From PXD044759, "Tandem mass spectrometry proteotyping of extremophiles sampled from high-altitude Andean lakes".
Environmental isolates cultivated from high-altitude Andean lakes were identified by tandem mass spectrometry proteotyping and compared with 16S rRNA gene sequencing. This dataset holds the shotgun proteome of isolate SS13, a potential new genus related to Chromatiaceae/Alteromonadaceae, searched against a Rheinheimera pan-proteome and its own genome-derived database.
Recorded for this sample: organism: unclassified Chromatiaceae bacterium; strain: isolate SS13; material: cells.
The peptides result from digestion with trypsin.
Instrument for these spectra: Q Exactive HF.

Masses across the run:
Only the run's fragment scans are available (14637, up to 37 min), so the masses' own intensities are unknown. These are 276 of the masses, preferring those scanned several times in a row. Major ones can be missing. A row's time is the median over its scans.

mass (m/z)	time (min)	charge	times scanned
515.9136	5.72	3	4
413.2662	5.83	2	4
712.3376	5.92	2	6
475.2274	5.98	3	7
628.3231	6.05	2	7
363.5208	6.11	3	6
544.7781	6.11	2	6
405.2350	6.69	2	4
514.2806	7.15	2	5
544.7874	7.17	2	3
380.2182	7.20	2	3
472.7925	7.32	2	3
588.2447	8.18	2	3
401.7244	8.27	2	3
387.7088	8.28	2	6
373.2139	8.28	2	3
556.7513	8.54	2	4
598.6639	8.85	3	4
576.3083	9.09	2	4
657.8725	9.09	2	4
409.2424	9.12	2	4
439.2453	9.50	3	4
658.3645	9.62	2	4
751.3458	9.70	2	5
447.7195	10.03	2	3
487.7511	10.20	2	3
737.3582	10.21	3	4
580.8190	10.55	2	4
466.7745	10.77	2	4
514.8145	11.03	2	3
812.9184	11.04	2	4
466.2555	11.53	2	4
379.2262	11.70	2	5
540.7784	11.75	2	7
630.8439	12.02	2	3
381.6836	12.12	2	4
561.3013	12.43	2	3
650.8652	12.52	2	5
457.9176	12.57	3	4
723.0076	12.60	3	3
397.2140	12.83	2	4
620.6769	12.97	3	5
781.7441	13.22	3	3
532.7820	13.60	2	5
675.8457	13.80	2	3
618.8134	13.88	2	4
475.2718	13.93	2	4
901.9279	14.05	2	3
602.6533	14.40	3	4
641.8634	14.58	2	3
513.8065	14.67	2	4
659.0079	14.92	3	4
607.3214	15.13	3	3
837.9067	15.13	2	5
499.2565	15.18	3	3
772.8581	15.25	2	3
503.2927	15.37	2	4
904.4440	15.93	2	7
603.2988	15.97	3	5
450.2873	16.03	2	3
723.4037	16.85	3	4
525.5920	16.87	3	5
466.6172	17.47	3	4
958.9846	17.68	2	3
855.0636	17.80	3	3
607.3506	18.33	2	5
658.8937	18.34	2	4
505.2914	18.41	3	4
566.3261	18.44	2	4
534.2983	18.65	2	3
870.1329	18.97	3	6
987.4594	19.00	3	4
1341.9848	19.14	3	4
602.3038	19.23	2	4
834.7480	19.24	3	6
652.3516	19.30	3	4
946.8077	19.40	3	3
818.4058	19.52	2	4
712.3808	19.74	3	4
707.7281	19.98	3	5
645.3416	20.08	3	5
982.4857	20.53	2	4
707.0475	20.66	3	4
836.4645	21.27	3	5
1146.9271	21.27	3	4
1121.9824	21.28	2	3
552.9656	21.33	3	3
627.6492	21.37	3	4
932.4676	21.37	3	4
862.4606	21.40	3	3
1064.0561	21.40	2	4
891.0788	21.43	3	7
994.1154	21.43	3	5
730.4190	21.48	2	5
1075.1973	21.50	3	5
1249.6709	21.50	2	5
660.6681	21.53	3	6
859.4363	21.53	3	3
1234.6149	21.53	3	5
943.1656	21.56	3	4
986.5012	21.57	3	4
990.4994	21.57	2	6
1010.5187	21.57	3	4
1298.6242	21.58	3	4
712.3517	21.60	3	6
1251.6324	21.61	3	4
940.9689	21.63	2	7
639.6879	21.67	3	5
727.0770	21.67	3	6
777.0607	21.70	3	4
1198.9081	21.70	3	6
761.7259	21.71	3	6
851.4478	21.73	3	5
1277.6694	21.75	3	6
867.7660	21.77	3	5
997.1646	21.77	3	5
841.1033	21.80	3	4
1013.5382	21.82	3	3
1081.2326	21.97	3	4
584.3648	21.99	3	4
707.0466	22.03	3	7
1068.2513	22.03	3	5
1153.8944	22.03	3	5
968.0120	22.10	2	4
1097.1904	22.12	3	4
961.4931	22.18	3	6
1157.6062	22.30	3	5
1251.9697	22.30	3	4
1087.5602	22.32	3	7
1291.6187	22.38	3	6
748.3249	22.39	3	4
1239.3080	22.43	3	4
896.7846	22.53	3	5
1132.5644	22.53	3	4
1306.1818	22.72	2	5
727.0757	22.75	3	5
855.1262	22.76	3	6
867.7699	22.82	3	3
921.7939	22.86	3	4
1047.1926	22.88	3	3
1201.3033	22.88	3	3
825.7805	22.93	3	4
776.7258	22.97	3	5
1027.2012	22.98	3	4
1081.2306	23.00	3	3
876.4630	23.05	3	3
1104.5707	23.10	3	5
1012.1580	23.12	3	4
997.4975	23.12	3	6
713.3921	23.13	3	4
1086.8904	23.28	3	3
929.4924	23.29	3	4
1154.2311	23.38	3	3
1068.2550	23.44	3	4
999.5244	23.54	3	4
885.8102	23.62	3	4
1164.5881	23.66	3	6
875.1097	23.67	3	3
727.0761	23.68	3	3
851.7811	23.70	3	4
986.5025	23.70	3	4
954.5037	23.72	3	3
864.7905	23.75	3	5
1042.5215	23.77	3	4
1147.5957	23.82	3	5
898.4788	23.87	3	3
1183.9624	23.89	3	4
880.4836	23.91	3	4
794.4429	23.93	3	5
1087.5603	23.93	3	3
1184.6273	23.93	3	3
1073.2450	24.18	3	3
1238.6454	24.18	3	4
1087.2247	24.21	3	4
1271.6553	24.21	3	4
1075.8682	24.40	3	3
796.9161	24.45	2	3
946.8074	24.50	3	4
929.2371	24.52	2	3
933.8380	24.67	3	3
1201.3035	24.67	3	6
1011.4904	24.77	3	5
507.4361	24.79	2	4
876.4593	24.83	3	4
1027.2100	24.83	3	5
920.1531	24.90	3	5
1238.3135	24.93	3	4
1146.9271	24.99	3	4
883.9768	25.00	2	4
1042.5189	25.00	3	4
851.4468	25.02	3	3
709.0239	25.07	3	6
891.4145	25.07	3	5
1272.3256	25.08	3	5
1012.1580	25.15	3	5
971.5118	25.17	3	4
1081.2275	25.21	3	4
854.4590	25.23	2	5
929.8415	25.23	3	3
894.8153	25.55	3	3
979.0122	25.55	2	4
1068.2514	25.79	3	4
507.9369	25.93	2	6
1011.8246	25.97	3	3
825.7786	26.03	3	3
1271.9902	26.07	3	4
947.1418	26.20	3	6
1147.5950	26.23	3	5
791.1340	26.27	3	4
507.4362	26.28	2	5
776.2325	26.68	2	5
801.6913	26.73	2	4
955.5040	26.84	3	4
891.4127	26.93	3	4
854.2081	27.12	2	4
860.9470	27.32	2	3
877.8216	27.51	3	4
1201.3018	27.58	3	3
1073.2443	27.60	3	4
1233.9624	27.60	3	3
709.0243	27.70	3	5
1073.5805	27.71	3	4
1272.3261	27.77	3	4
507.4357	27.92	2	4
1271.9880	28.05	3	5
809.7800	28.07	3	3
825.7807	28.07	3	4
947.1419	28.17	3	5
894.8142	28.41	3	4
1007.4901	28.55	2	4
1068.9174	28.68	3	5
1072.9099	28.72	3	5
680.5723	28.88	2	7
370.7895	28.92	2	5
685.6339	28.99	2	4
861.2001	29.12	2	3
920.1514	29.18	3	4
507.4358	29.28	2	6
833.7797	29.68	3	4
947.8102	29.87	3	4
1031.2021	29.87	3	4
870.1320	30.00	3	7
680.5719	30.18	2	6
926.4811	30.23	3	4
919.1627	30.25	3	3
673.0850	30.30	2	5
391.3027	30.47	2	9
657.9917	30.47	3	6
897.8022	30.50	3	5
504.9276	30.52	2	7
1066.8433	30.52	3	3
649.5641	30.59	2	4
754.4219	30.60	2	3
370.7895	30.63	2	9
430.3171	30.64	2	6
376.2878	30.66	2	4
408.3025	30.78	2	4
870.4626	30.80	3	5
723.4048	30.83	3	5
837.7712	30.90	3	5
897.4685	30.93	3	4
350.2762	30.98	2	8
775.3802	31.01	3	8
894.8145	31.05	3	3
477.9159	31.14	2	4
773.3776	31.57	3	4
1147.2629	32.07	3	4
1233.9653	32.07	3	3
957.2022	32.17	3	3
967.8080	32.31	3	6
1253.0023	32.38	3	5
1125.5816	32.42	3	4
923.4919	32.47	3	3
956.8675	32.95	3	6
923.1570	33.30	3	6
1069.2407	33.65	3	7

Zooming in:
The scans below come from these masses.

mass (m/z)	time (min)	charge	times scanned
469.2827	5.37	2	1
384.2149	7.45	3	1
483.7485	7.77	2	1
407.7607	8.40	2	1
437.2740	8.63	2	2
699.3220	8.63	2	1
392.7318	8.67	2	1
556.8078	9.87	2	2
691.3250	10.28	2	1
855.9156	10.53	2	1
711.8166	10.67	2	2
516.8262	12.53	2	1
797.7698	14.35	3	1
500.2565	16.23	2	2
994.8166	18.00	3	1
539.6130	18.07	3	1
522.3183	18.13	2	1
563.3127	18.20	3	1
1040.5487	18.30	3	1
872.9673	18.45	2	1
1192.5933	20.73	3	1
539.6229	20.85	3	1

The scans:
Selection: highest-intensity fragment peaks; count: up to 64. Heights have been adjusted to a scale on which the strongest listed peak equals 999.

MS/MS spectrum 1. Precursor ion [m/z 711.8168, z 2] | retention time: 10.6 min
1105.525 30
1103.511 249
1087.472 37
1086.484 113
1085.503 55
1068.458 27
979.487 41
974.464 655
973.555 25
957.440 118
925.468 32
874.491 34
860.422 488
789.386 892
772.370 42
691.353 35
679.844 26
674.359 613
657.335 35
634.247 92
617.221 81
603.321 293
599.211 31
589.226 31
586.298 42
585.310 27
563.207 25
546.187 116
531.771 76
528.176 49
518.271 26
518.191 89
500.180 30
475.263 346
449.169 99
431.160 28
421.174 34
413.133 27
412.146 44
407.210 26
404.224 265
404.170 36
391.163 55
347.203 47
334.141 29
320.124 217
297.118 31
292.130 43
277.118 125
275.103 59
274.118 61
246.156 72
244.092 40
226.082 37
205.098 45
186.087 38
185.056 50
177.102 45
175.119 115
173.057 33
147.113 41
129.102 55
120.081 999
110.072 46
Interpreted peaks: {"175.119": "y1 +R", "246.156": "y2 +A", "347.203": "y3 +T", "404.224": "y4 +G", "475.263": "y5 +A", "603.321": "y6 +Q", "674.359": "y7 +A", "789.386": "y8 +N[Deamidated]", "860.422": "y9 +A", "974.464": "y10 +N", "1103.511": "y11 +E", "173.057": "b2 +DG", "320.124": "b3 +F", "449.169": "b4 +E", "563.207": "b5 +N", "634.247": "b6 +A", "585.310": "y6-H2O", "586.298": "y6-NH3", "657.335": "y7-NH3", "957.440": "y10-NH3", "1085.503": "y11-H2O", "1086.484": "y11-NH3", "431.160": "b4-H2O", "546.187": "b5-NH3", "617.221": "b6-NH3", "292.130": "a3", "421.174": "a4", "177.102": "internal-GF-CO", "186.087": "internal-NA", "205.098": "internal-GF", "226.082": "internal-EN-H2O", "244.092": "internal-EN", "277.118": "internal-FE", "334.141": "internal-GFE", "391.163": "internal-FEN", "120.081": "F immonium"}
Best hit: DGFENAN[Deamidated]AQAGTAR
Posterior probability: 99%

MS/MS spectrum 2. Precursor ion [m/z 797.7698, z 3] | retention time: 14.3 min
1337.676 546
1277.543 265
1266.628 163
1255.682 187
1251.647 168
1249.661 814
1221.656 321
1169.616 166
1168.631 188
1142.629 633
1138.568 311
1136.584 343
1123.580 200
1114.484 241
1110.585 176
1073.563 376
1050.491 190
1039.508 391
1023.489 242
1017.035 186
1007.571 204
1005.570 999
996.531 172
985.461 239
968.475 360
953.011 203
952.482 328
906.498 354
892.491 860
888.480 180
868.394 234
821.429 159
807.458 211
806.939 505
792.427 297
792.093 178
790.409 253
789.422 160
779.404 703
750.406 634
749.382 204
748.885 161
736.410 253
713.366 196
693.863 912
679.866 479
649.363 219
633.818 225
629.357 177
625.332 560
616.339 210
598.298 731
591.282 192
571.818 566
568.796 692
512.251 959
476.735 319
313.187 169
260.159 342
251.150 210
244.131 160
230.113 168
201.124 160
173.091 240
Interpreted peaks: {"616.339": "y5", "779.404": "y6 +Y", "892.491": "y7 +L", "1005.570": "y8 +L", "1142.629": "y9 +H", "571.818": "y9 2+", "173.091": "b2 +TA", "244.131": "b3 +A", "476.735": "b10 2+", "1023.489": "b11 +A", "512.251": "b11 2+", "1136.584": "b12 +L", "568.796": "b12 2+", "1249.661": "b13 +L", "625.332": "b13 2+", "693.863": "b14 2+ +H", "750.406": "b15 2+ +L", "806.939": "b16 2+ +L", "888.480": "b17 2+ +Y", "1073.563": "b20 2+ +QQN", "792.093": "precursor-NH3 3+", "251.150": "internal-LH", "792.427": "precursor-NH3 3+ M+1"}
Best hit: TAAAADRTGHALLHLLYQQNVK
Posterior probability: 99%

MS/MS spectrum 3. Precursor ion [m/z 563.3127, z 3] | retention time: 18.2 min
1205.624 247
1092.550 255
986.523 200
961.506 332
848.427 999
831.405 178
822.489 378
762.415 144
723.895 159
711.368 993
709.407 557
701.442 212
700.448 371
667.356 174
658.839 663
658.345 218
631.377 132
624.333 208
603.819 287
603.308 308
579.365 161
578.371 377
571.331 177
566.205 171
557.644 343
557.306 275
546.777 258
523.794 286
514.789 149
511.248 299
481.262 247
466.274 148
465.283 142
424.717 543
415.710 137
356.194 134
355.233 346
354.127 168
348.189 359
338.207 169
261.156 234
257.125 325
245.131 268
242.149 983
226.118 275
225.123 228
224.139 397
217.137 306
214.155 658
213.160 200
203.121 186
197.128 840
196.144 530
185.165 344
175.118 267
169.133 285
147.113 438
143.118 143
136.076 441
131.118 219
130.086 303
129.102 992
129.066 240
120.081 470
Interpreted peaks: {"147.113": "y1 +K", "261.156": "y2 +N", "348.189": "y3 +S", "511.248": "y4 +Y", "624.333": "y5 +L", "711.368": "y6 +S", "848.427": "y7 +H", "424.717": "y7 2+", "961.506": "y8 +I", "481.262": "y8 2+", "1092.550": "y9 +M", "546.777": "y9 2+", "1205.624": "y10 +L", "667.356": "y11 2+ +Q", "723.895": "y12 2+ +L", "242.149": "b2 +QL", "355.233": "b3 +L", "129.102": "y1-H2O", "130.086": "y1-NH3", "831.405": "y7-NH3", "415.710": "y7-H2O 2+", "658.345": "y11-H2O 2+", "658.839": "y11-NH3 2+", "224.139": "b2-H2O", "225.123": "b2-NH3", "338.207": "b3-NH3", "465.283": "b4-H2O", "578.371": "b5-H2O", "709.407": "b6-H2O", "822.489": "b7-H2O", "523.794": "b9-H2O 2+", "762.415": "b13-H2O 2+", "214.155": "a2", "557.306": "precursor-H2O 3+", "557.644": "precursor-NH3 3+", "217.137": "internal-LM-CO", "245.131": "internal-LM", "136.076": "Y immonium"}
Best hit: QLLQLMIHSLYSNK
Posterior probability: 99%

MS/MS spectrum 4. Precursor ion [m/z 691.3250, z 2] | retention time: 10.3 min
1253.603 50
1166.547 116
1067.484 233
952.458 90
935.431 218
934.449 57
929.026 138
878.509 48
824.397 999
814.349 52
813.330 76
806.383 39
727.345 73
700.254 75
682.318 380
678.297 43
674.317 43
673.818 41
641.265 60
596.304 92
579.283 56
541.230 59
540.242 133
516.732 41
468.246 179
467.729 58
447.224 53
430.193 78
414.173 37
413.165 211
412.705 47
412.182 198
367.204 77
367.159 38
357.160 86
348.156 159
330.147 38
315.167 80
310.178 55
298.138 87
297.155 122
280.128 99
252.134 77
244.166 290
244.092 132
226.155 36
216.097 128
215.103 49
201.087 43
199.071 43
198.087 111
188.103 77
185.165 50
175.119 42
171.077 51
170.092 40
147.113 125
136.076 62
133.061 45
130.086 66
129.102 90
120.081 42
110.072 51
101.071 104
Interpreted peaks: {"147.113": "y1 +K", "310.178": "y2 +Y", "367.204": "y3 +G", "468.246": "y4 +T", "596.304": "y5 +Q", "727.345": "y6 +M", "824.397": "y7 +P", "412.705": "y7 2+", "952.458": "y8 +Q", "1067.484": "y9 +D", "1166.547": "y10 +V", "1253.603": "y11 +S", "216.097": "b2 +QS", "315.167": "b3 +V", "430.193": "b4 +D", "129.102": "y1-H2O", "130.086": "y1-NH3", "579.283": "y5-NH3", "806.383": "y7-H2O", "934.449": "y8-H2O", "935.431": "y8-NH3", "467.729": "y8-H2O 2+", "198.087": "b2-H2O", "199.071": "b2-NH3", "297.155": "b3-H2O", "298.138": "b3-NH3", "412.182": "b4-H2O", "413.165": "b4-NH3", "540.242": "b5-H2O", "541.230": "b5-NH3", "101.071": "a1", "188.103": "a2", "682.318": "precursor-H2O 2+", "215.103": "internal-VD", "244.092": "internal-DQ", "357.160": "internal-QPM", "678.297": "internal-PMQTGY", "136.076": "Y immonium"}
Best hit: QSVDQPMQTGYK
Posterior probability: 99%

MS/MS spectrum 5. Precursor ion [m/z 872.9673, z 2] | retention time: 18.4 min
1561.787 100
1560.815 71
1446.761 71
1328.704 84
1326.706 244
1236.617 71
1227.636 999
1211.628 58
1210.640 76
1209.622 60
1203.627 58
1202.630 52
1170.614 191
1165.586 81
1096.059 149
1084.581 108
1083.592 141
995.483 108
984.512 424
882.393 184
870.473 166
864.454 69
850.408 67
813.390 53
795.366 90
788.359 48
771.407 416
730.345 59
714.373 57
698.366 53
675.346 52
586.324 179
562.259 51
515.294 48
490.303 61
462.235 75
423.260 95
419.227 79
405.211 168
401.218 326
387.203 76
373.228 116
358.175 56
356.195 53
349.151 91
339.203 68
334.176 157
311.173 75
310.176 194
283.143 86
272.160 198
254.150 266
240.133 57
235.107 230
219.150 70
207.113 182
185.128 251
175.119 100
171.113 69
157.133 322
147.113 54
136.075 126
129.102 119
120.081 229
Interpreted peaks: {"147.113": "y1 +K", "310.176": "y2 +Y", "423.260": "y3 +I", "586.324": "y4 +Y", "771.407": "y6 +GQ", "870.473": "y7 +V", "984.512": "y8 +N", "1083.592": "y9 +V", "1170.614": "y10 +S", "1227.636": "y11 +G", "1326.706": "y12 +V", "1560.815": "y14 +SF", "185.128": "b2 +AI", "272.160": "b3 +S", "419.227": "b4 +F", "129.102": "y1-H2O", "1209.622": "y11-H2O", "254.150": "b3-H2O", "401.218": "b4-H2O", "157.133": "a2", "864.454": "precursor-NH3 2+", "207.113": "internal-SF-CO", "235.107": "internal-SF", "334.176": "internal-SFV", "349.151": "internal-GQY", "358.175": "internal-GSVN", "405.211": "internal-QYI", "462.235": "internal-GQYI", "120.081": "F immonium", "136.075": "Y immonium"}
Best hit: AISFVGSVNVGQYIYK
Posterior probability: 99%

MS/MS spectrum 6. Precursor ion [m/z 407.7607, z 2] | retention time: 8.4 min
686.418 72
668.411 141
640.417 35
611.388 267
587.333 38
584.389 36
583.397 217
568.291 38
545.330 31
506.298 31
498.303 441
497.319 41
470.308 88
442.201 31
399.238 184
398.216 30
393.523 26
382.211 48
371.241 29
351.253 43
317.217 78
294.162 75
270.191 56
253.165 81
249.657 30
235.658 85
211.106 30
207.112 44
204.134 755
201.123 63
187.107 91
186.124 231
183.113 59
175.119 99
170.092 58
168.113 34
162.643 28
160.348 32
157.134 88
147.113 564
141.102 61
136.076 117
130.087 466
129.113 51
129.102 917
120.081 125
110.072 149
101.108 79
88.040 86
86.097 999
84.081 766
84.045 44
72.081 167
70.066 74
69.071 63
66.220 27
Interpreted peaks: {"147.113": "y1 +K", "204.134": "y2 +G", "317.217": "y3 +I", "545.330": "y5 +EV", "270.191": "b2 +IR", "399.238": "b3 +E", "498.303": "b4 +V", "249.657": "b4 2+", "611.388": "b5 +I", "668.411": "b6 +G", "129.102": "y1-H2O", "130.087": "y1-NH3", "186.124": "y2-H2O", "187.107": "y2-NH3", "253.165": "b2-NH3", "382.211": "b3-NH3", "371.241": "a3", "470.308": "a4", "583.397": "a5", "640.417": "a6", "72.081": "V immonium", "84.045": "E-H2O immonium", "84.081": "K-NH3 immonium", "86.097": "L/I immonium", "101.108": "K immonium", "129.113": "R immonium"}
Best hit: IREVIGK
Posterior probability: 90%

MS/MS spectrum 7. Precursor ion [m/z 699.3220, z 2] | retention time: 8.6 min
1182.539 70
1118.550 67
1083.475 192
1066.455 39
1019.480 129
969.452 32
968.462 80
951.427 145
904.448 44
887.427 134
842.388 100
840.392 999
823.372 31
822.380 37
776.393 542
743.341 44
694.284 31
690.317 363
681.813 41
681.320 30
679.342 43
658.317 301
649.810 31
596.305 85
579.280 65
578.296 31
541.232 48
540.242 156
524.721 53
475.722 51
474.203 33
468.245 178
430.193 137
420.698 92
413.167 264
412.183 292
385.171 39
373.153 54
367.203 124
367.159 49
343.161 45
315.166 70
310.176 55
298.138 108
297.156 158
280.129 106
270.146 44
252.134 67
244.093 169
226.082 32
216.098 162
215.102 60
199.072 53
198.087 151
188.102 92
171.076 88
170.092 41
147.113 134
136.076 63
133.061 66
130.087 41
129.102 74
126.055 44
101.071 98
Against scan 4, the neutral mass is about 15.99 Da heavier. The peaks in common include that scan's b2, b3, b4, y1, y2, y4 and y5. Shifted by that mass, divided by the ion's charge: that scan's y6 to 743.341, y7 to 840.392, y7 2+ to 420.698, y9 to 1083.475, y10 to 1182.539.
Interpreted peaks: {"147.113": "y1 +K", "310.176": "y2 +Y", "468.245": "y4 +TG", "596.305": "y5 +Q", "743.341": "y6 +M[Oxidation]", "840.392": "y7 +P", "420.698": "y7 2+", "1083.475": "y9 +DQ", "1182.539": "y10 +V", "216.098": "b2 +QS", "315.166": "b3 +V", "430.193": "b4 +D", "129.102": "y1-H2O", "130.087": "y1-NH3", "578.296": "y5-H2O", "579.280": "y5-NH3", "679.342": "y6-CH4SO", "776.393": "y7-CH4SO", "822.380": "y7-H2O", "823.372": "y7-NH3", "904.448": "y8-CH4SO", "951.427": "y8-NH3", "475.722": "y8-H2O 2+", "1019.480": "y9-CH4SO", "1066.455": "y9-NH3", "1118.550": "y10-CH4SO", "198.087": "b2-H2O", "199.072": "b2-NH3", "297.156": "b3-H2O", "298.138": "b3-NH3", "412.183": "b4-H2O", "413.167": "b4-NH3", "540.242": "b5-H2O", "101.071": "a1", "188.102": "a2", "690.317": "precursor-H2O 2+", "215.102": "internal-VD", "244.093": "internal-DQ", "343.161": "internal-VDQ", "373.153": "internal-QPM[Oxidation]", "474.203": "internal-PM[Oxidation]QT", "694.284": "internal-PM[Oxidation]QTGY", "136.076": "Y immonium"}
Best hit: QSVDQPM[Oxidation]QTGYK
Posterior probability: 99%

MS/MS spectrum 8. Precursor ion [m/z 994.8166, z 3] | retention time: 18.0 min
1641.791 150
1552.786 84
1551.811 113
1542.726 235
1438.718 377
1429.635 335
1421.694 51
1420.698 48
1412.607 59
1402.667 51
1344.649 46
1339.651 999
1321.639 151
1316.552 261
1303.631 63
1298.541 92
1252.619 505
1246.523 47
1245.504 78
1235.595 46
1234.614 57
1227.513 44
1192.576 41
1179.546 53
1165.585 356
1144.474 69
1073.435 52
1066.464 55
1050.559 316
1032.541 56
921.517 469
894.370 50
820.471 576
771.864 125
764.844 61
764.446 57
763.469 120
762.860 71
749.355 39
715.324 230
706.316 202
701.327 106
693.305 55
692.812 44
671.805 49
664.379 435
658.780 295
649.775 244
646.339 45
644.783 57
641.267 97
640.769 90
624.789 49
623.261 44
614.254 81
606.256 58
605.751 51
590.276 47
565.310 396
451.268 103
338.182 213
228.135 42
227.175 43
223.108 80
Interpreted peaks: none
Best hit: unknown

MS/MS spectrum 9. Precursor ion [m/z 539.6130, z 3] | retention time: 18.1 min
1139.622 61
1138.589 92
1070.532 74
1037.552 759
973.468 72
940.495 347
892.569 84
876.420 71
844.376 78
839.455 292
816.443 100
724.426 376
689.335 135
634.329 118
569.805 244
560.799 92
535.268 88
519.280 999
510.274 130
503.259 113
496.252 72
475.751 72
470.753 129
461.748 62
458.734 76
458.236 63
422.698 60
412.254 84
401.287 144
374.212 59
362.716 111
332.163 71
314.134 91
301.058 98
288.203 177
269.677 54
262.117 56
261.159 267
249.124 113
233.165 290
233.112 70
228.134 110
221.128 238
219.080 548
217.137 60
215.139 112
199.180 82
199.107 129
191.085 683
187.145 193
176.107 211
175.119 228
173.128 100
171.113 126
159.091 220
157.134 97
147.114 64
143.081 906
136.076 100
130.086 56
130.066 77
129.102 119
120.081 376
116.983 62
Interpreted peaks: {"175.119": "y1 +R", "288.203": "y2 +L", "401.287": "y3 +I", "269.677": "y4 2+ +H", "724.426": "y5 +W", "362.716": "y5 2+", "839.455": "y6 +D", "940.495": "y7 +T", "470.753": "y7 2+", "1037.552": "y8 +P", "519.280": "y8 2+", "569.805": "y9 2+ +T", "219.080": "b2 +SM", "332.163": "b3 +I", "461.748": "y7-H2O 2+", "510.274": "y8-H2O 2+", "560.799": "y9-H2O 2+", "634.329": "y10-H2O 2+", "191.085": "a2", "171.113": "internal-TP-CO", "199.107": "internal-TP", "221.128": "internal-FT-CO", "233.165": "internal-IF-CO", "249.124": "internal-FT", "261.159": "internal-IF", "314.134": "internal-PTD", "120.081": "F immonium", "159.091": "W immonium"}
Best hit: SMIFTPTDWHILR
Posterior probability: 99%

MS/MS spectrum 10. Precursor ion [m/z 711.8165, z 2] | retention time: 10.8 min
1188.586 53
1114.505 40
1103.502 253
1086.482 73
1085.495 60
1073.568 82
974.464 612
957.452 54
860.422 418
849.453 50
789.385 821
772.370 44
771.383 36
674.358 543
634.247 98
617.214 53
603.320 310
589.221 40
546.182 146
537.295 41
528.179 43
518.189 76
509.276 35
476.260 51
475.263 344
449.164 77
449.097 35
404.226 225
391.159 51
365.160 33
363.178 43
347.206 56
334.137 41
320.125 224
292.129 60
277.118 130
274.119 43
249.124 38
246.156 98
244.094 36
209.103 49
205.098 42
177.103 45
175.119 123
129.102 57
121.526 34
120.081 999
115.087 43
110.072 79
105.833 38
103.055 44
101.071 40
Same precursor as scan 1 and at about the same time. Recurring here: scan 1's y4, y5, y6, y7, y8, y9, y10 and y11.
Interpreted peaks: {"175.119": "y1 +R", "246.156": "y2 +A", "347.206": "y3 +T", "404.226": "y4 +G", "475.263": "y5 +A", "603.320": "y6 +Q", "674.358": "y7 +A", "789.385": "y8 +N[Deamidated]", "860.422": "y9 +A", "974.464": "y10 +N", "1103.502": "y11 +E", "320.125": "b3 +DGF", "449.164": "b4 +E", "634.247": "b6 +NA", "1085.495": "y11-H2O", "1086.482": "y11-NH3", "546.182": "b5-NH3", "292.129": "a3", "177.103": "internal-GF-CO", "205.098": "internal-GF", "244.094": "internal-EN", "249.124": "internal-FE-CO", "277.118": "internal-FE", "334.137": "internal-GFE", "391.159": "internal-FEN", "101.071": "Q immonium", "120.081": "F immonium"}
Best hit: DGFENAN[Deamidated]AQAGTAR
Posterior probability: 99%

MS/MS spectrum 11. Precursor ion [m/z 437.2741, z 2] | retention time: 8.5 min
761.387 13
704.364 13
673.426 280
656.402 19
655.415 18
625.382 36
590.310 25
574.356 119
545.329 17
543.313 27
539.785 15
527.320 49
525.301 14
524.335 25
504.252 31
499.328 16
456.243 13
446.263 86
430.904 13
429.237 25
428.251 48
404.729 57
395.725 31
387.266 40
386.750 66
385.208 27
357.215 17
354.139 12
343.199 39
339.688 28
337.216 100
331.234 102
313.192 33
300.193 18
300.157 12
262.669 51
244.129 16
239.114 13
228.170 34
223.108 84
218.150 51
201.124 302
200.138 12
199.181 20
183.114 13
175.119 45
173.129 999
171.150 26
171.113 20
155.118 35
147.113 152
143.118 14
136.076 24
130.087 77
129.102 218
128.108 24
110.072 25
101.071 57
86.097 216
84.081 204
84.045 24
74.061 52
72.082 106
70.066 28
Interpreted peaks: {"147.113": "y1 +K", "218.150": "y2 +A", "331.234": "y3 +L", "446.263": "y4 +D", "574.356": "y5 +K", "673.426": "y6 +V", "337.216": "y6 2+", "386.750": "y7 2+ +V", "201.124": "b2 +TV", "300.193": "b3 +V", "543.313": "b5 +KD", "656.402": "b6 +L", "129.102": "y1-H2O", "130.087": "y1-NH3", "200.138": "y2-H2O", "428.251": "y4-H2O", "429.237": "y4-NH3", "655.415": "y6-H2O", "183.114": "b2-H2O", "525.301": "b5-H2O", "74.061": "a1", "173.129": "a2", "228.170": "internal-VK", "244.129": "internal-KD", "300.157": "internal-DLA", "343.199": "internal-VKD", "357.215": "internal-KDL", "72.082": "V immonium", "84.081": "K-NH3 immonium", "86.097": "L/I immonium"}
Best hit: TVVKDLAK
Posterior probability: 99%

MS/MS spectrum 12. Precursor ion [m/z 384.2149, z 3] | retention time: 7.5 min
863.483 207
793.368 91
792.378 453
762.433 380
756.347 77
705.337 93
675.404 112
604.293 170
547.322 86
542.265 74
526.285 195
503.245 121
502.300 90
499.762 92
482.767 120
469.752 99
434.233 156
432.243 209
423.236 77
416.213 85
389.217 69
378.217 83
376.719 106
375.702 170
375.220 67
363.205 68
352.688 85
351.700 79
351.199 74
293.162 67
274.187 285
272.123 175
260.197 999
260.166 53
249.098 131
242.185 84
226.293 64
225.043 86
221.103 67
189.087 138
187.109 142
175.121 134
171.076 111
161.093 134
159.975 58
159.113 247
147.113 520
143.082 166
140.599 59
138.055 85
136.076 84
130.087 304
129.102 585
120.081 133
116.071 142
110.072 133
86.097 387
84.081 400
Interpreted peaks: {"147.113": "y1 +K", "260.197": "y2 +I", "375.220": "y3 +D", "675.404": "y6 +TKA", "762.433": "y7 +S", "863.483": "y8 +T", "432.243": "y8 2+", "482.767": "y9 2+ +T", "526.285": "y10 2+ +S", "187.109": "b2 +VS", "129.102": "y1-H2O", "130.087": "y1-NH3", "242.185": "y2-H2O", "423.236": "y8-H2O 2+", "159.113": "a2", "378.217": "precursor-H2O 3+", "161.093": "internal-ST-CO", "171.076": "internal-ST-H2O", "189.087": "internal-ST", "416.213": "internal-TKAD", "84.081": "K-NH3 immonium", "86.097": "L/I immonium"}
Best hit: VSTTSTKADIK
Posterior probability: 99%

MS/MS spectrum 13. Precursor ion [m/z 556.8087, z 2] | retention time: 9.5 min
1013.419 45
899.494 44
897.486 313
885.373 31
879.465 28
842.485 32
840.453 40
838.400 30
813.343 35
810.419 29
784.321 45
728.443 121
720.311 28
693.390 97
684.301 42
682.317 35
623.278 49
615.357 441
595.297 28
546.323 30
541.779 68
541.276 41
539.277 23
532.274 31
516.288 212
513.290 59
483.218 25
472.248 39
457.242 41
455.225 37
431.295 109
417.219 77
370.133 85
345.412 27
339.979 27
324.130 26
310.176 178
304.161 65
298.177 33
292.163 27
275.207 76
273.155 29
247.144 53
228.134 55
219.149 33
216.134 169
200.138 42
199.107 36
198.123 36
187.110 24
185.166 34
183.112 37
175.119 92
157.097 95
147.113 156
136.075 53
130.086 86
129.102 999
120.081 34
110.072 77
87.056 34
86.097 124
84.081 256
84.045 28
Interpreted peaks: {"147.113": "y1 +K", "275.207": "y2 +K", "431.295": "y4 +GV", "546.323": "y5 +D", "693.390": "y6 +F", "840.453": "y7 +F", "897.486": "y8 +G", "513.290": "y9 2+ +K", "216.134": "b2 +SK", "273.155": "b3 +G", "682.317": "b6 +FFD", "838.400": "b8 +GV", "129.102": "y1-H2O", "130.086": "y1-NH3", "879.465": "y8-H2O", "198.123": "b2-H2O", "199.107": "b2-NH3", "84.081": "K-NH3 immonium", "120.081": "F immonium"}
Best hit: SKGFFDGVKK
Posterior probability: 99%
Probably co-isolated: AGSGNIVVNQR, 2+, precursor 557.80. Ions: y1 175.119, y3 417.219, y4 516.288, y5 615.357, y6 728.443, y7 842.485

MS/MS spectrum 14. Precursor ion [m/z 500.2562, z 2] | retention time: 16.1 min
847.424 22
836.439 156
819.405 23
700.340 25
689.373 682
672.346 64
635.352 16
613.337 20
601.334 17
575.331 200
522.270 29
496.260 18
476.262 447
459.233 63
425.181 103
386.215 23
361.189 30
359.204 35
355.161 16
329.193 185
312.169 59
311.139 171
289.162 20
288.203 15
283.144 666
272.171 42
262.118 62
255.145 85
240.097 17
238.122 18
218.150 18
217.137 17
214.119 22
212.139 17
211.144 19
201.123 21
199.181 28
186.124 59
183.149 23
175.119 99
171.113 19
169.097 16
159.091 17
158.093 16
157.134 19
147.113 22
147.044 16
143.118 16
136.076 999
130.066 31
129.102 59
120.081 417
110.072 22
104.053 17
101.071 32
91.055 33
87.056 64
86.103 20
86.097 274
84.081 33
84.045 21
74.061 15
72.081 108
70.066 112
Interpreted peaks: {"175.119": "y1 +R", "272.171": "y2 +P", "329.193": "y3 +G", "476.262": "y4 +F", "575.331": "y5 +V", "689.373": "y6 +N", "836.439": "y7 +F", "311.139": "b2 +YF", "425.181": "b3 +N", "158.093": "y1-NH3", "255.145": "y2-NH3", "312.169": "y3-NH3", "459.233": "y4-NH3", "672.346": "y6-NH3", "283.144": "a2", "186.124": "internal-NV-CO", "214.119": "internal-NV", "262.118": "internal-FN", "361.189": "internal-FNV", "70.066": "P immonium", "72.081": "V immonium", "87.056": "N immonium", "120.081": "F immonium", "136.076": "Y immonium"}
Best hit: YFNVFGPR
Posterior probability: 99%

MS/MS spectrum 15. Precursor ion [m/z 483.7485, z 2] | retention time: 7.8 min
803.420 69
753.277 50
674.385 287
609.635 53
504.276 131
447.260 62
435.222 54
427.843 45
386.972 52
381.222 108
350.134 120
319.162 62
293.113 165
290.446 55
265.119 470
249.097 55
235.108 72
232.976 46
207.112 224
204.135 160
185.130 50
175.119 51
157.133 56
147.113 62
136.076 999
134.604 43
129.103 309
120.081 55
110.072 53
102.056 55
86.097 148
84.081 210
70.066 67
Interpreted peaks: {"147.113": "y1 +K", "204.135": "y2 +G", "319.162": "y3 +D", "447.260": "y4 +K", "504.276": "y5 +G", "674.385": "y7 +GL", "803.420": "y8 +E", "293.113": "b2 +YE", "350.134": "b3 +G", "129.103": "y1-H2O", "265.119": "a2", "84.081": "K-NH3 immonium", "86.097": "L/I immonium", "102.056": "E immonium", "136.076": "Y immonium"}
Best hit: YEGLGKDGK
Posterior probability: 99%

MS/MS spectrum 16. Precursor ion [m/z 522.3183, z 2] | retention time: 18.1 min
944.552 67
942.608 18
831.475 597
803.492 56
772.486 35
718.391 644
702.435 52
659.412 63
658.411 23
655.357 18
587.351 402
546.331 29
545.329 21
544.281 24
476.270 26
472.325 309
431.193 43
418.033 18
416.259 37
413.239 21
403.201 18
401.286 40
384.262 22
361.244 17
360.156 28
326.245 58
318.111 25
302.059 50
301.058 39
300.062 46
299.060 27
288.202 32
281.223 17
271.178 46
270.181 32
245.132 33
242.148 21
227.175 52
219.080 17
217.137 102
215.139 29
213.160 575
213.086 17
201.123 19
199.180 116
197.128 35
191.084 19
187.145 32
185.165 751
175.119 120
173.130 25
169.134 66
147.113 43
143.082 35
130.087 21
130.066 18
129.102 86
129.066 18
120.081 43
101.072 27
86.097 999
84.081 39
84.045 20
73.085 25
Interpreted peaks: {"175.119": "y1 +R", "288.202": "y2 +I", "401.286": "y3 +I", "472.325": "y4 +A", "587.351": "y5 +D", "718.391": "y6 +M", "831.475": "y7 +I", "944.552": "y8 +L", "213.160": "b2 +VL", "326.245": "b3 +I", "271.178": "y2-NH3", "384.262": "y3-NH3", "185.165": "a2", "199.180": "internal-LI-CO", "217.137": "internal-IM-CO", "227.175": "internal-LI", "245.132": "internal-IM", "318.111": "internal-MDA", "360.156": "internal-IMD", "413.239": "internal-DAII", "431.193": "internal-IMDA", "86.097": "L/I immonium"}
Best hit: VLIMDAIIR
Posterior probability: 99%

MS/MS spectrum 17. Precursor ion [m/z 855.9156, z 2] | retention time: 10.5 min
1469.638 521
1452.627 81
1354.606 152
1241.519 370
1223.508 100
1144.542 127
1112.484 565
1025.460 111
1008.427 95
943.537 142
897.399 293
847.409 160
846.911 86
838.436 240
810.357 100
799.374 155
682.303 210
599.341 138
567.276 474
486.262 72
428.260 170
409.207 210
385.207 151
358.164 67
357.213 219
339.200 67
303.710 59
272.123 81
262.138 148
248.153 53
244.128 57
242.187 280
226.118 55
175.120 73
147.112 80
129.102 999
Interpreted peaks: {"147.112": "y1 +K", "262.138": "y2 +D", "409.207": "y3 +F", "567.276": "y5 +GT", "682.303": "y6 +D", "810.357": "y7 +Q", "897.399": "y8 +S", "1025.460": "y9 +Q", "1112.484": "y10 +S", "1241.519": "y11 +E", "1354.606": "y12 +L", "1469.638": "y13 +D", "799.374": "y14 2+ +K", "242.187": "b2 +LK", "357.213": "b3 +D", "599.341": "b5 +LE", "1144.542": "b10", "129.102": "y1-H2O", "244.128": "y2-H2O", "1008.427": "y9-NH3", "1223.508": "y11-H2O", "1452.627": "y13-NH3", "339.200": "b3-H2O", "846.911": "precursor-H2O 2+", "847.409": "precursor-NH3 2+"}
Best hit: LKDLESQSQDGTFDK
Posterior probability: 99%

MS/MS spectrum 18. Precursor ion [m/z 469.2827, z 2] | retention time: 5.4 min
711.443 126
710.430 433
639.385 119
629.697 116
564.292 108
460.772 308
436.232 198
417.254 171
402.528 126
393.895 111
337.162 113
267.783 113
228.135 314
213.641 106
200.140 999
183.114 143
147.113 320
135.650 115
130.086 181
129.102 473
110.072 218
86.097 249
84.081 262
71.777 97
Interpreted peaks: {"147.113": "y1 +K", "710.430": "y6", "228.135": "b2 +NI", "436.232": "b4 +AH", "564.292": "b5 +Q", "129.102": "y1-H2O", "130.086": "y1-NH3", "200.140": "a2", "460.772": "precursor-NH3 2+", "337.162": "internal-AHQ", "84.081": "K-NH3 immonium", "86.097": "L/I immonium", "110.072": "H immonium"}
Best hit: NIAHQVKK
Posterior probability: 85%

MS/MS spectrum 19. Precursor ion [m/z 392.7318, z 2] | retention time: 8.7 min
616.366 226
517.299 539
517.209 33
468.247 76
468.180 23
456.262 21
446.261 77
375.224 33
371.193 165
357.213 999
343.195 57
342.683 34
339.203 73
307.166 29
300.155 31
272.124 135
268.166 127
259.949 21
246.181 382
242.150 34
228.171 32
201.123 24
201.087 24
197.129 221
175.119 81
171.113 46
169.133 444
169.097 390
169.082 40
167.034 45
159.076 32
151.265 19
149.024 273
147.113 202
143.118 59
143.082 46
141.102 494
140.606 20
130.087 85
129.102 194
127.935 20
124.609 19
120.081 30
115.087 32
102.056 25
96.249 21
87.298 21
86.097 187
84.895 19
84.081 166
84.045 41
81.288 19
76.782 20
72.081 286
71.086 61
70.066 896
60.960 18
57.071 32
Interpreted peaks: {"147.113": "y1 +K", "446.261": "y4 +VEA", "517.299": "y5 +A", "616.366": "y6 +V", "357.213": "y7 2+ +P", "169.097": "b2 +AP", "268.166": "b3 +V", "339.203": "b4 +A", "129.102": "y1-H2O", "130.087": "y1-NH3", "201.123": "y2-NH3", "141.102": "a2", "143.118": "internal-VA-CO", "169.133": "internal-PV-CO", "171.113": "internal-VA", "197.129": "internal-PV", "201.087": "internal-EA", "300.155": "internal-AVE", "371.193": "internal-AVEA", "70.066": "P immonium", "72.081": "V immonium", "84.045": "E-H2O immonium", "84.081": "K-NH3 immonium", "102.056": "E immonium"}
Best hit: APVAVEAK
Posterior probability: 75%

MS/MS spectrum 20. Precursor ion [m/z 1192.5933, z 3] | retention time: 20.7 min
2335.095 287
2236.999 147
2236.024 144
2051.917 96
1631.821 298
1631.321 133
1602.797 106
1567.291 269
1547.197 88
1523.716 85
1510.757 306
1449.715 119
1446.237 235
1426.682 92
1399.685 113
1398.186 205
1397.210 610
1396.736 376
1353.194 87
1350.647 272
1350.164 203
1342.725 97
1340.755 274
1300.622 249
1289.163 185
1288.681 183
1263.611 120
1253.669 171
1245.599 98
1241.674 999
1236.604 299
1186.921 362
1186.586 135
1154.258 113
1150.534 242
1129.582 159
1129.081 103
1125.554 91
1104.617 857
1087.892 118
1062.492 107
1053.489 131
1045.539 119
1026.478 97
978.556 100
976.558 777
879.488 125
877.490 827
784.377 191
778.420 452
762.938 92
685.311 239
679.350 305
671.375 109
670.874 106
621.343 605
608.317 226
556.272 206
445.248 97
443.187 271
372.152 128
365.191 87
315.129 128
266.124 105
Interpreted peaks: {"445.248": "y5", "608.317": "y6 +Y", "679.350": "y7 +A", "778.420": "y8 +V", "877.490": "y9 +V", "976.558": "y10 +V", "1104.617": "y11 +Q", "1241.674": "y12 +H", "621.343": "y12 2+", "1340.755": "y13 +V", "670.874": "y13 2+", "762.938": "y15 2+ +AL", "1129.081": "y21 2+", "1288.681": "y24 2+ +ATF", "1353.194": "y25 2+ +E", "1396.736": "y26 2+ +S", "1446.237": "y27 2+ +V", "1510.757": "y28 2+ +E", "1567.291": "y29 2+ +L", "1602.797": "y30 2+ +A", "1631.321": "y31 2+ +G", "1087.892": "y31 3+", "1154.258": "y33 3+ +AQ", "315.129": "b3 +DAQ", "372.152": "b4 +G", "443.187": "b5 +A", "556.272": "b6 +L", "685.311": "b7 +E", "784.377": "b8 +V", "2051.917": "b19", "1026.478": "b19 2+", "2236.024": "b21 +AL", "2335.095": "b22 +V", "1236.604": "b23 2+ +H", "1300.622": "b24 2+ +Q", "1350.164": "b25 2+ +V", "1399.685": "b26 2+ +V", "1053.489": "b11-H2O", "1186.586": "precursor-H2O 3+", "1186.921": "precursor-NH3 3+", "266.124": "internal-HQ", "365.191": "internal-VHQ", "671.375": "y13 2+ M+1", "1129.582": "y21 2+ M+1", "1631.821": "y31 2+ M+1"}
Best hit: DAQGALEVSEATFGREFNEALVHQVVVAYAAGAR
Posterior probability: 90%

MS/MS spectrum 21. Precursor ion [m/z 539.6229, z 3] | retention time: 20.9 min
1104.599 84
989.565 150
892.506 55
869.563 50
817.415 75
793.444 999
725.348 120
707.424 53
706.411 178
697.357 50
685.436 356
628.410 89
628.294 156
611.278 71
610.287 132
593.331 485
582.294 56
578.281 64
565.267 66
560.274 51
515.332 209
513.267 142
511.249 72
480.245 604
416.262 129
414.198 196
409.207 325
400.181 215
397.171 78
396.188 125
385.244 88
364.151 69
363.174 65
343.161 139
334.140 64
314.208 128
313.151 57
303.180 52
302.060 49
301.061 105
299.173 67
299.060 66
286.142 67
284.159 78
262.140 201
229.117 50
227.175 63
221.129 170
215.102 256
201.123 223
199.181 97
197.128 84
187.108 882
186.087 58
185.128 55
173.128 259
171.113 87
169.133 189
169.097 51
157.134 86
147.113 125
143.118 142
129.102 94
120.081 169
Interpreted peaks: {"147.113": "y1 +K", "262.140": "y2 +D", "409.207": "y3 +F", "480.245": "y4 +A", "593.331": "y5 +I", "706.411": "y6 +L", "793.444": "y7 +S", "892.506": "y8 +V", "989.565": "y9 +P", "1104.599": "y10 +D", "215.102": "b2 +DV", "343.161": "b3 +Q", "400.181": "b4 +G", "513.267": "b5 +I", "628.294": "b6 +D", "725.348": "b7 +P", "129.102": "y1-H2O", "610.287": "b6-H2O", "187.108": "a2", "143.118": "internal-GI-CO", "157.134": "internal-IA-CO", "169.133": "internal-PV-CO", "171.113": "internal-GI", "173.128": "internal-SL-CO", "185.128": "internal-IA", "186.087": "internal-QG", "197.128": "internal-PV", "199.181": "internal-LI-CO", "201.123": "internal-SL", "227.175": "internal-LI", "229.117": "internal-ID", "284.159": "internal-PVS", "286.142": "internal-GID", "299.173": "internal-QGI", "314.208": "internal-SLI", "334.140": "internal-AFD", "385.244": "internal-SLIA", "414.198": "internal-QGID", "120.081": "F immonium"}
Best hit: DVQGIDPVSLIAFDK
Posterior probability: 99%

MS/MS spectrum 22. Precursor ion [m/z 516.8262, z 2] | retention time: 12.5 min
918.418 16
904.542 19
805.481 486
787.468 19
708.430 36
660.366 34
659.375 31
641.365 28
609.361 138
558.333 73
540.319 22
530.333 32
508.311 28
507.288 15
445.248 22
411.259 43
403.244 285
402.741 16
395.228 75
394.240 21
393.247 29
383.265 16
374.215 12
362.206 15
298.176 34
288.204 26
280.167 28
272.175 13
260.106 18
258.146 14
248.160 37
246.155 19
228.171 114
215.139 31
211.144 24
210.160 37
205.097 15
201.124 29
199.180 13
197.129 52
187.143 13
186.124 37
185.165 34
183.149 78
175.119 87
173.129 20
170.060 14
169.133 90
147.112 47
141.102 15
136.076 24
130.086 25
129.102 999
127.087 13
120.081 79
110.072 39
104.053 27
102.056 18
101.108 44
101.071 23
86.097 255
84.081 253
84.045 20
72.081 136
Interpreted peaks: {"147.112": "y1 +K", "248.160": "y2 +T", "395.228": "y3 +F", "508.311": "y4 +L", "609.361": "y5 +T", "708.430": "y6 +V", "805.481": "y7 +P", "403.244": "y7 2+", "904.542": "y8 +V", "228.171": "b2 +KV", "393.247": "b7 2+", "129.102": "y1-H2O", "130.086": "y1-NH3", "787.468": "y7-H2O", "394.240": "y7-H2O 2+", "210.160": "b2-H2O", "211.144": "b2-NH3", "101.108": "a1", "169.133": "internal-VP-CO", "173.129": "internal-VT-CO", "187.143": "internal-TL-CO", "197.129": "internal-VP", "201.124": "internal-VT", "215.139": "internal-TL", "280.167": "internal-PVT-H2O", "298.176": "internal-PVT", "362.206": "internal-TLF", "411.259": "internal-PVTL", "659.375": "internal-PVTLFT", "72.081": "V immonium", "84.081": "K-NH3 immonium", "86.097": "L/I immonium", "120.081": "F immonium"}
Best hit: KVPVTLFTK
Posterior probability: 99%

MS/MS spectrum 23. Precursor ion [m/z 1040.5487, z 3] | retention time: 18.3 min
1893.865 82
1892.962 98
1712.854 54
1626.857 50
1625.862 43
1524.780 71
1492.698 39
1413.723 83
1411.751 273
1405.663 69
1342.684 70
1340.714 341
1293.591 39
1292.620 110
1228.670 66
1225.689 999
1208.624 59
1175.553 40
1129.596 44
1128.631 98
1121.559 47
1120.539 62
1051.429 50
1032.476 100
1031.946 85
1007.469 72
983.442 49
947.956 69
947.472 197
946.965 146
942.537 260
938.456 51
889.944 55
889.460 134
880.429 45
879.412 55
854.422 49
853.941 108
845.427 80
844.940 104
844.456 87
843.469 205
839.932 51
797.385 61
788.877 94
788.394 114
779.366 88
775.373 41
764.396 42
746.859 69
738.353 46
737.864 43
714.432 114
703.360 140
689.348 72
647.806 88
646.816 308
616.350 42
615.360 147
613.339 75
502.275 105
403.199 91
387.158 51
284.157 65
Interpreted peaks: {"403.199": "y3 +NNR", "502.275": "y4 +V", "615.360": "y5 +L", "843.469": "y7 +DI", "942.537": "y8 +V", "1128.631": "y10 +SV", "1225.689": "y11 +P", "613.339": "y11 2+", "1340.714": "y12 +D", "1411.751": "y13 +A", "1625.862": "y15 +TL", "764.396": "b7", "1292.620": "b12", "646.816": "b12 2+", "703.360": "b13 2+ +I", "746.859": "b14 2+ +S", "797.385": "b15 2+ +T", "853.941": "b16 2+ +L", "889.460": "b17 2+ +A", "1892.962": "b18 +D", "946.965": "b18 2+", "737.864": "b14-H2O 2+", "738.353": "b14-NH3 2+", "788.394": "b15-H2O 2+", "788.877": "b15-NH3 2+", "844.940": "b16-H2O 2+", "845.427": "b16-NH3 2+", "938.456": "b18-NH3 2+", "947.472": "b18 2+ M+1", "1626.857": "y15 M+1"}
Best hit: KIAANEHDQLGDISTLADPSVVDILVNNR selected as M+2
Posterior probability: 99%

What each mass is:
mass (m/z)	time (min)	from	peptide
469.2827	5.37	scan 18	NIAHQVKK
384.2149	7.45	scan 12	VSTTSTKADIK
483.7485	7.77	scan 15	YEGLGKDGK
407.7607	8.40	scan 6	IREVIGK
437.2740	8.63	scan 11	TVVKDLAK
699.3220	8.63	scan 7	QSVDQPM[Oxidation]QTGYK
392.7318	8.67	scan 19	APVAVEAK (uncertain)
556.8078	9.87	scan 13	SKGFFDGVKK
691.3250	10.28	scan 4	QSVDQPMQTGYK
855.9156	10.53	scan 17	LKDLESQSQDGTFDK
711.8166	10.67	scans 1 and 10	DGFENAN[Deamidated]AQAGTAR
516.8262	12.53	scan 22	KVPVTLFTK
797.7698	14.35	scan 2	TAAAADRTGHALLHLLYQQNVK
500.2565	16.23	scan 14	YFNVFGPR
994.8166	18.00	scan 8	unassigned
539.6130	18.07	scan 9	SMIFTPTDWHILR
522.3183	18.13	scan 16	VLIMDAIIR
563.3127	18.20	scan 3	QLLQLMIHSLYSNK
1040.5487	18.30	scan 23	KIAANEHDQLGDISTLADPSVVDILVNNR selected as M+2
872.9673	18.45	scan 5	AISFVGSVNVGQYIYK
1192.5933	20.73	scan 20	DAQGALEVSEATFGREFNEALVHQVVVAYAAGAR
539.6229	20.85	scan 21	DVQGIDPVSLIAFDK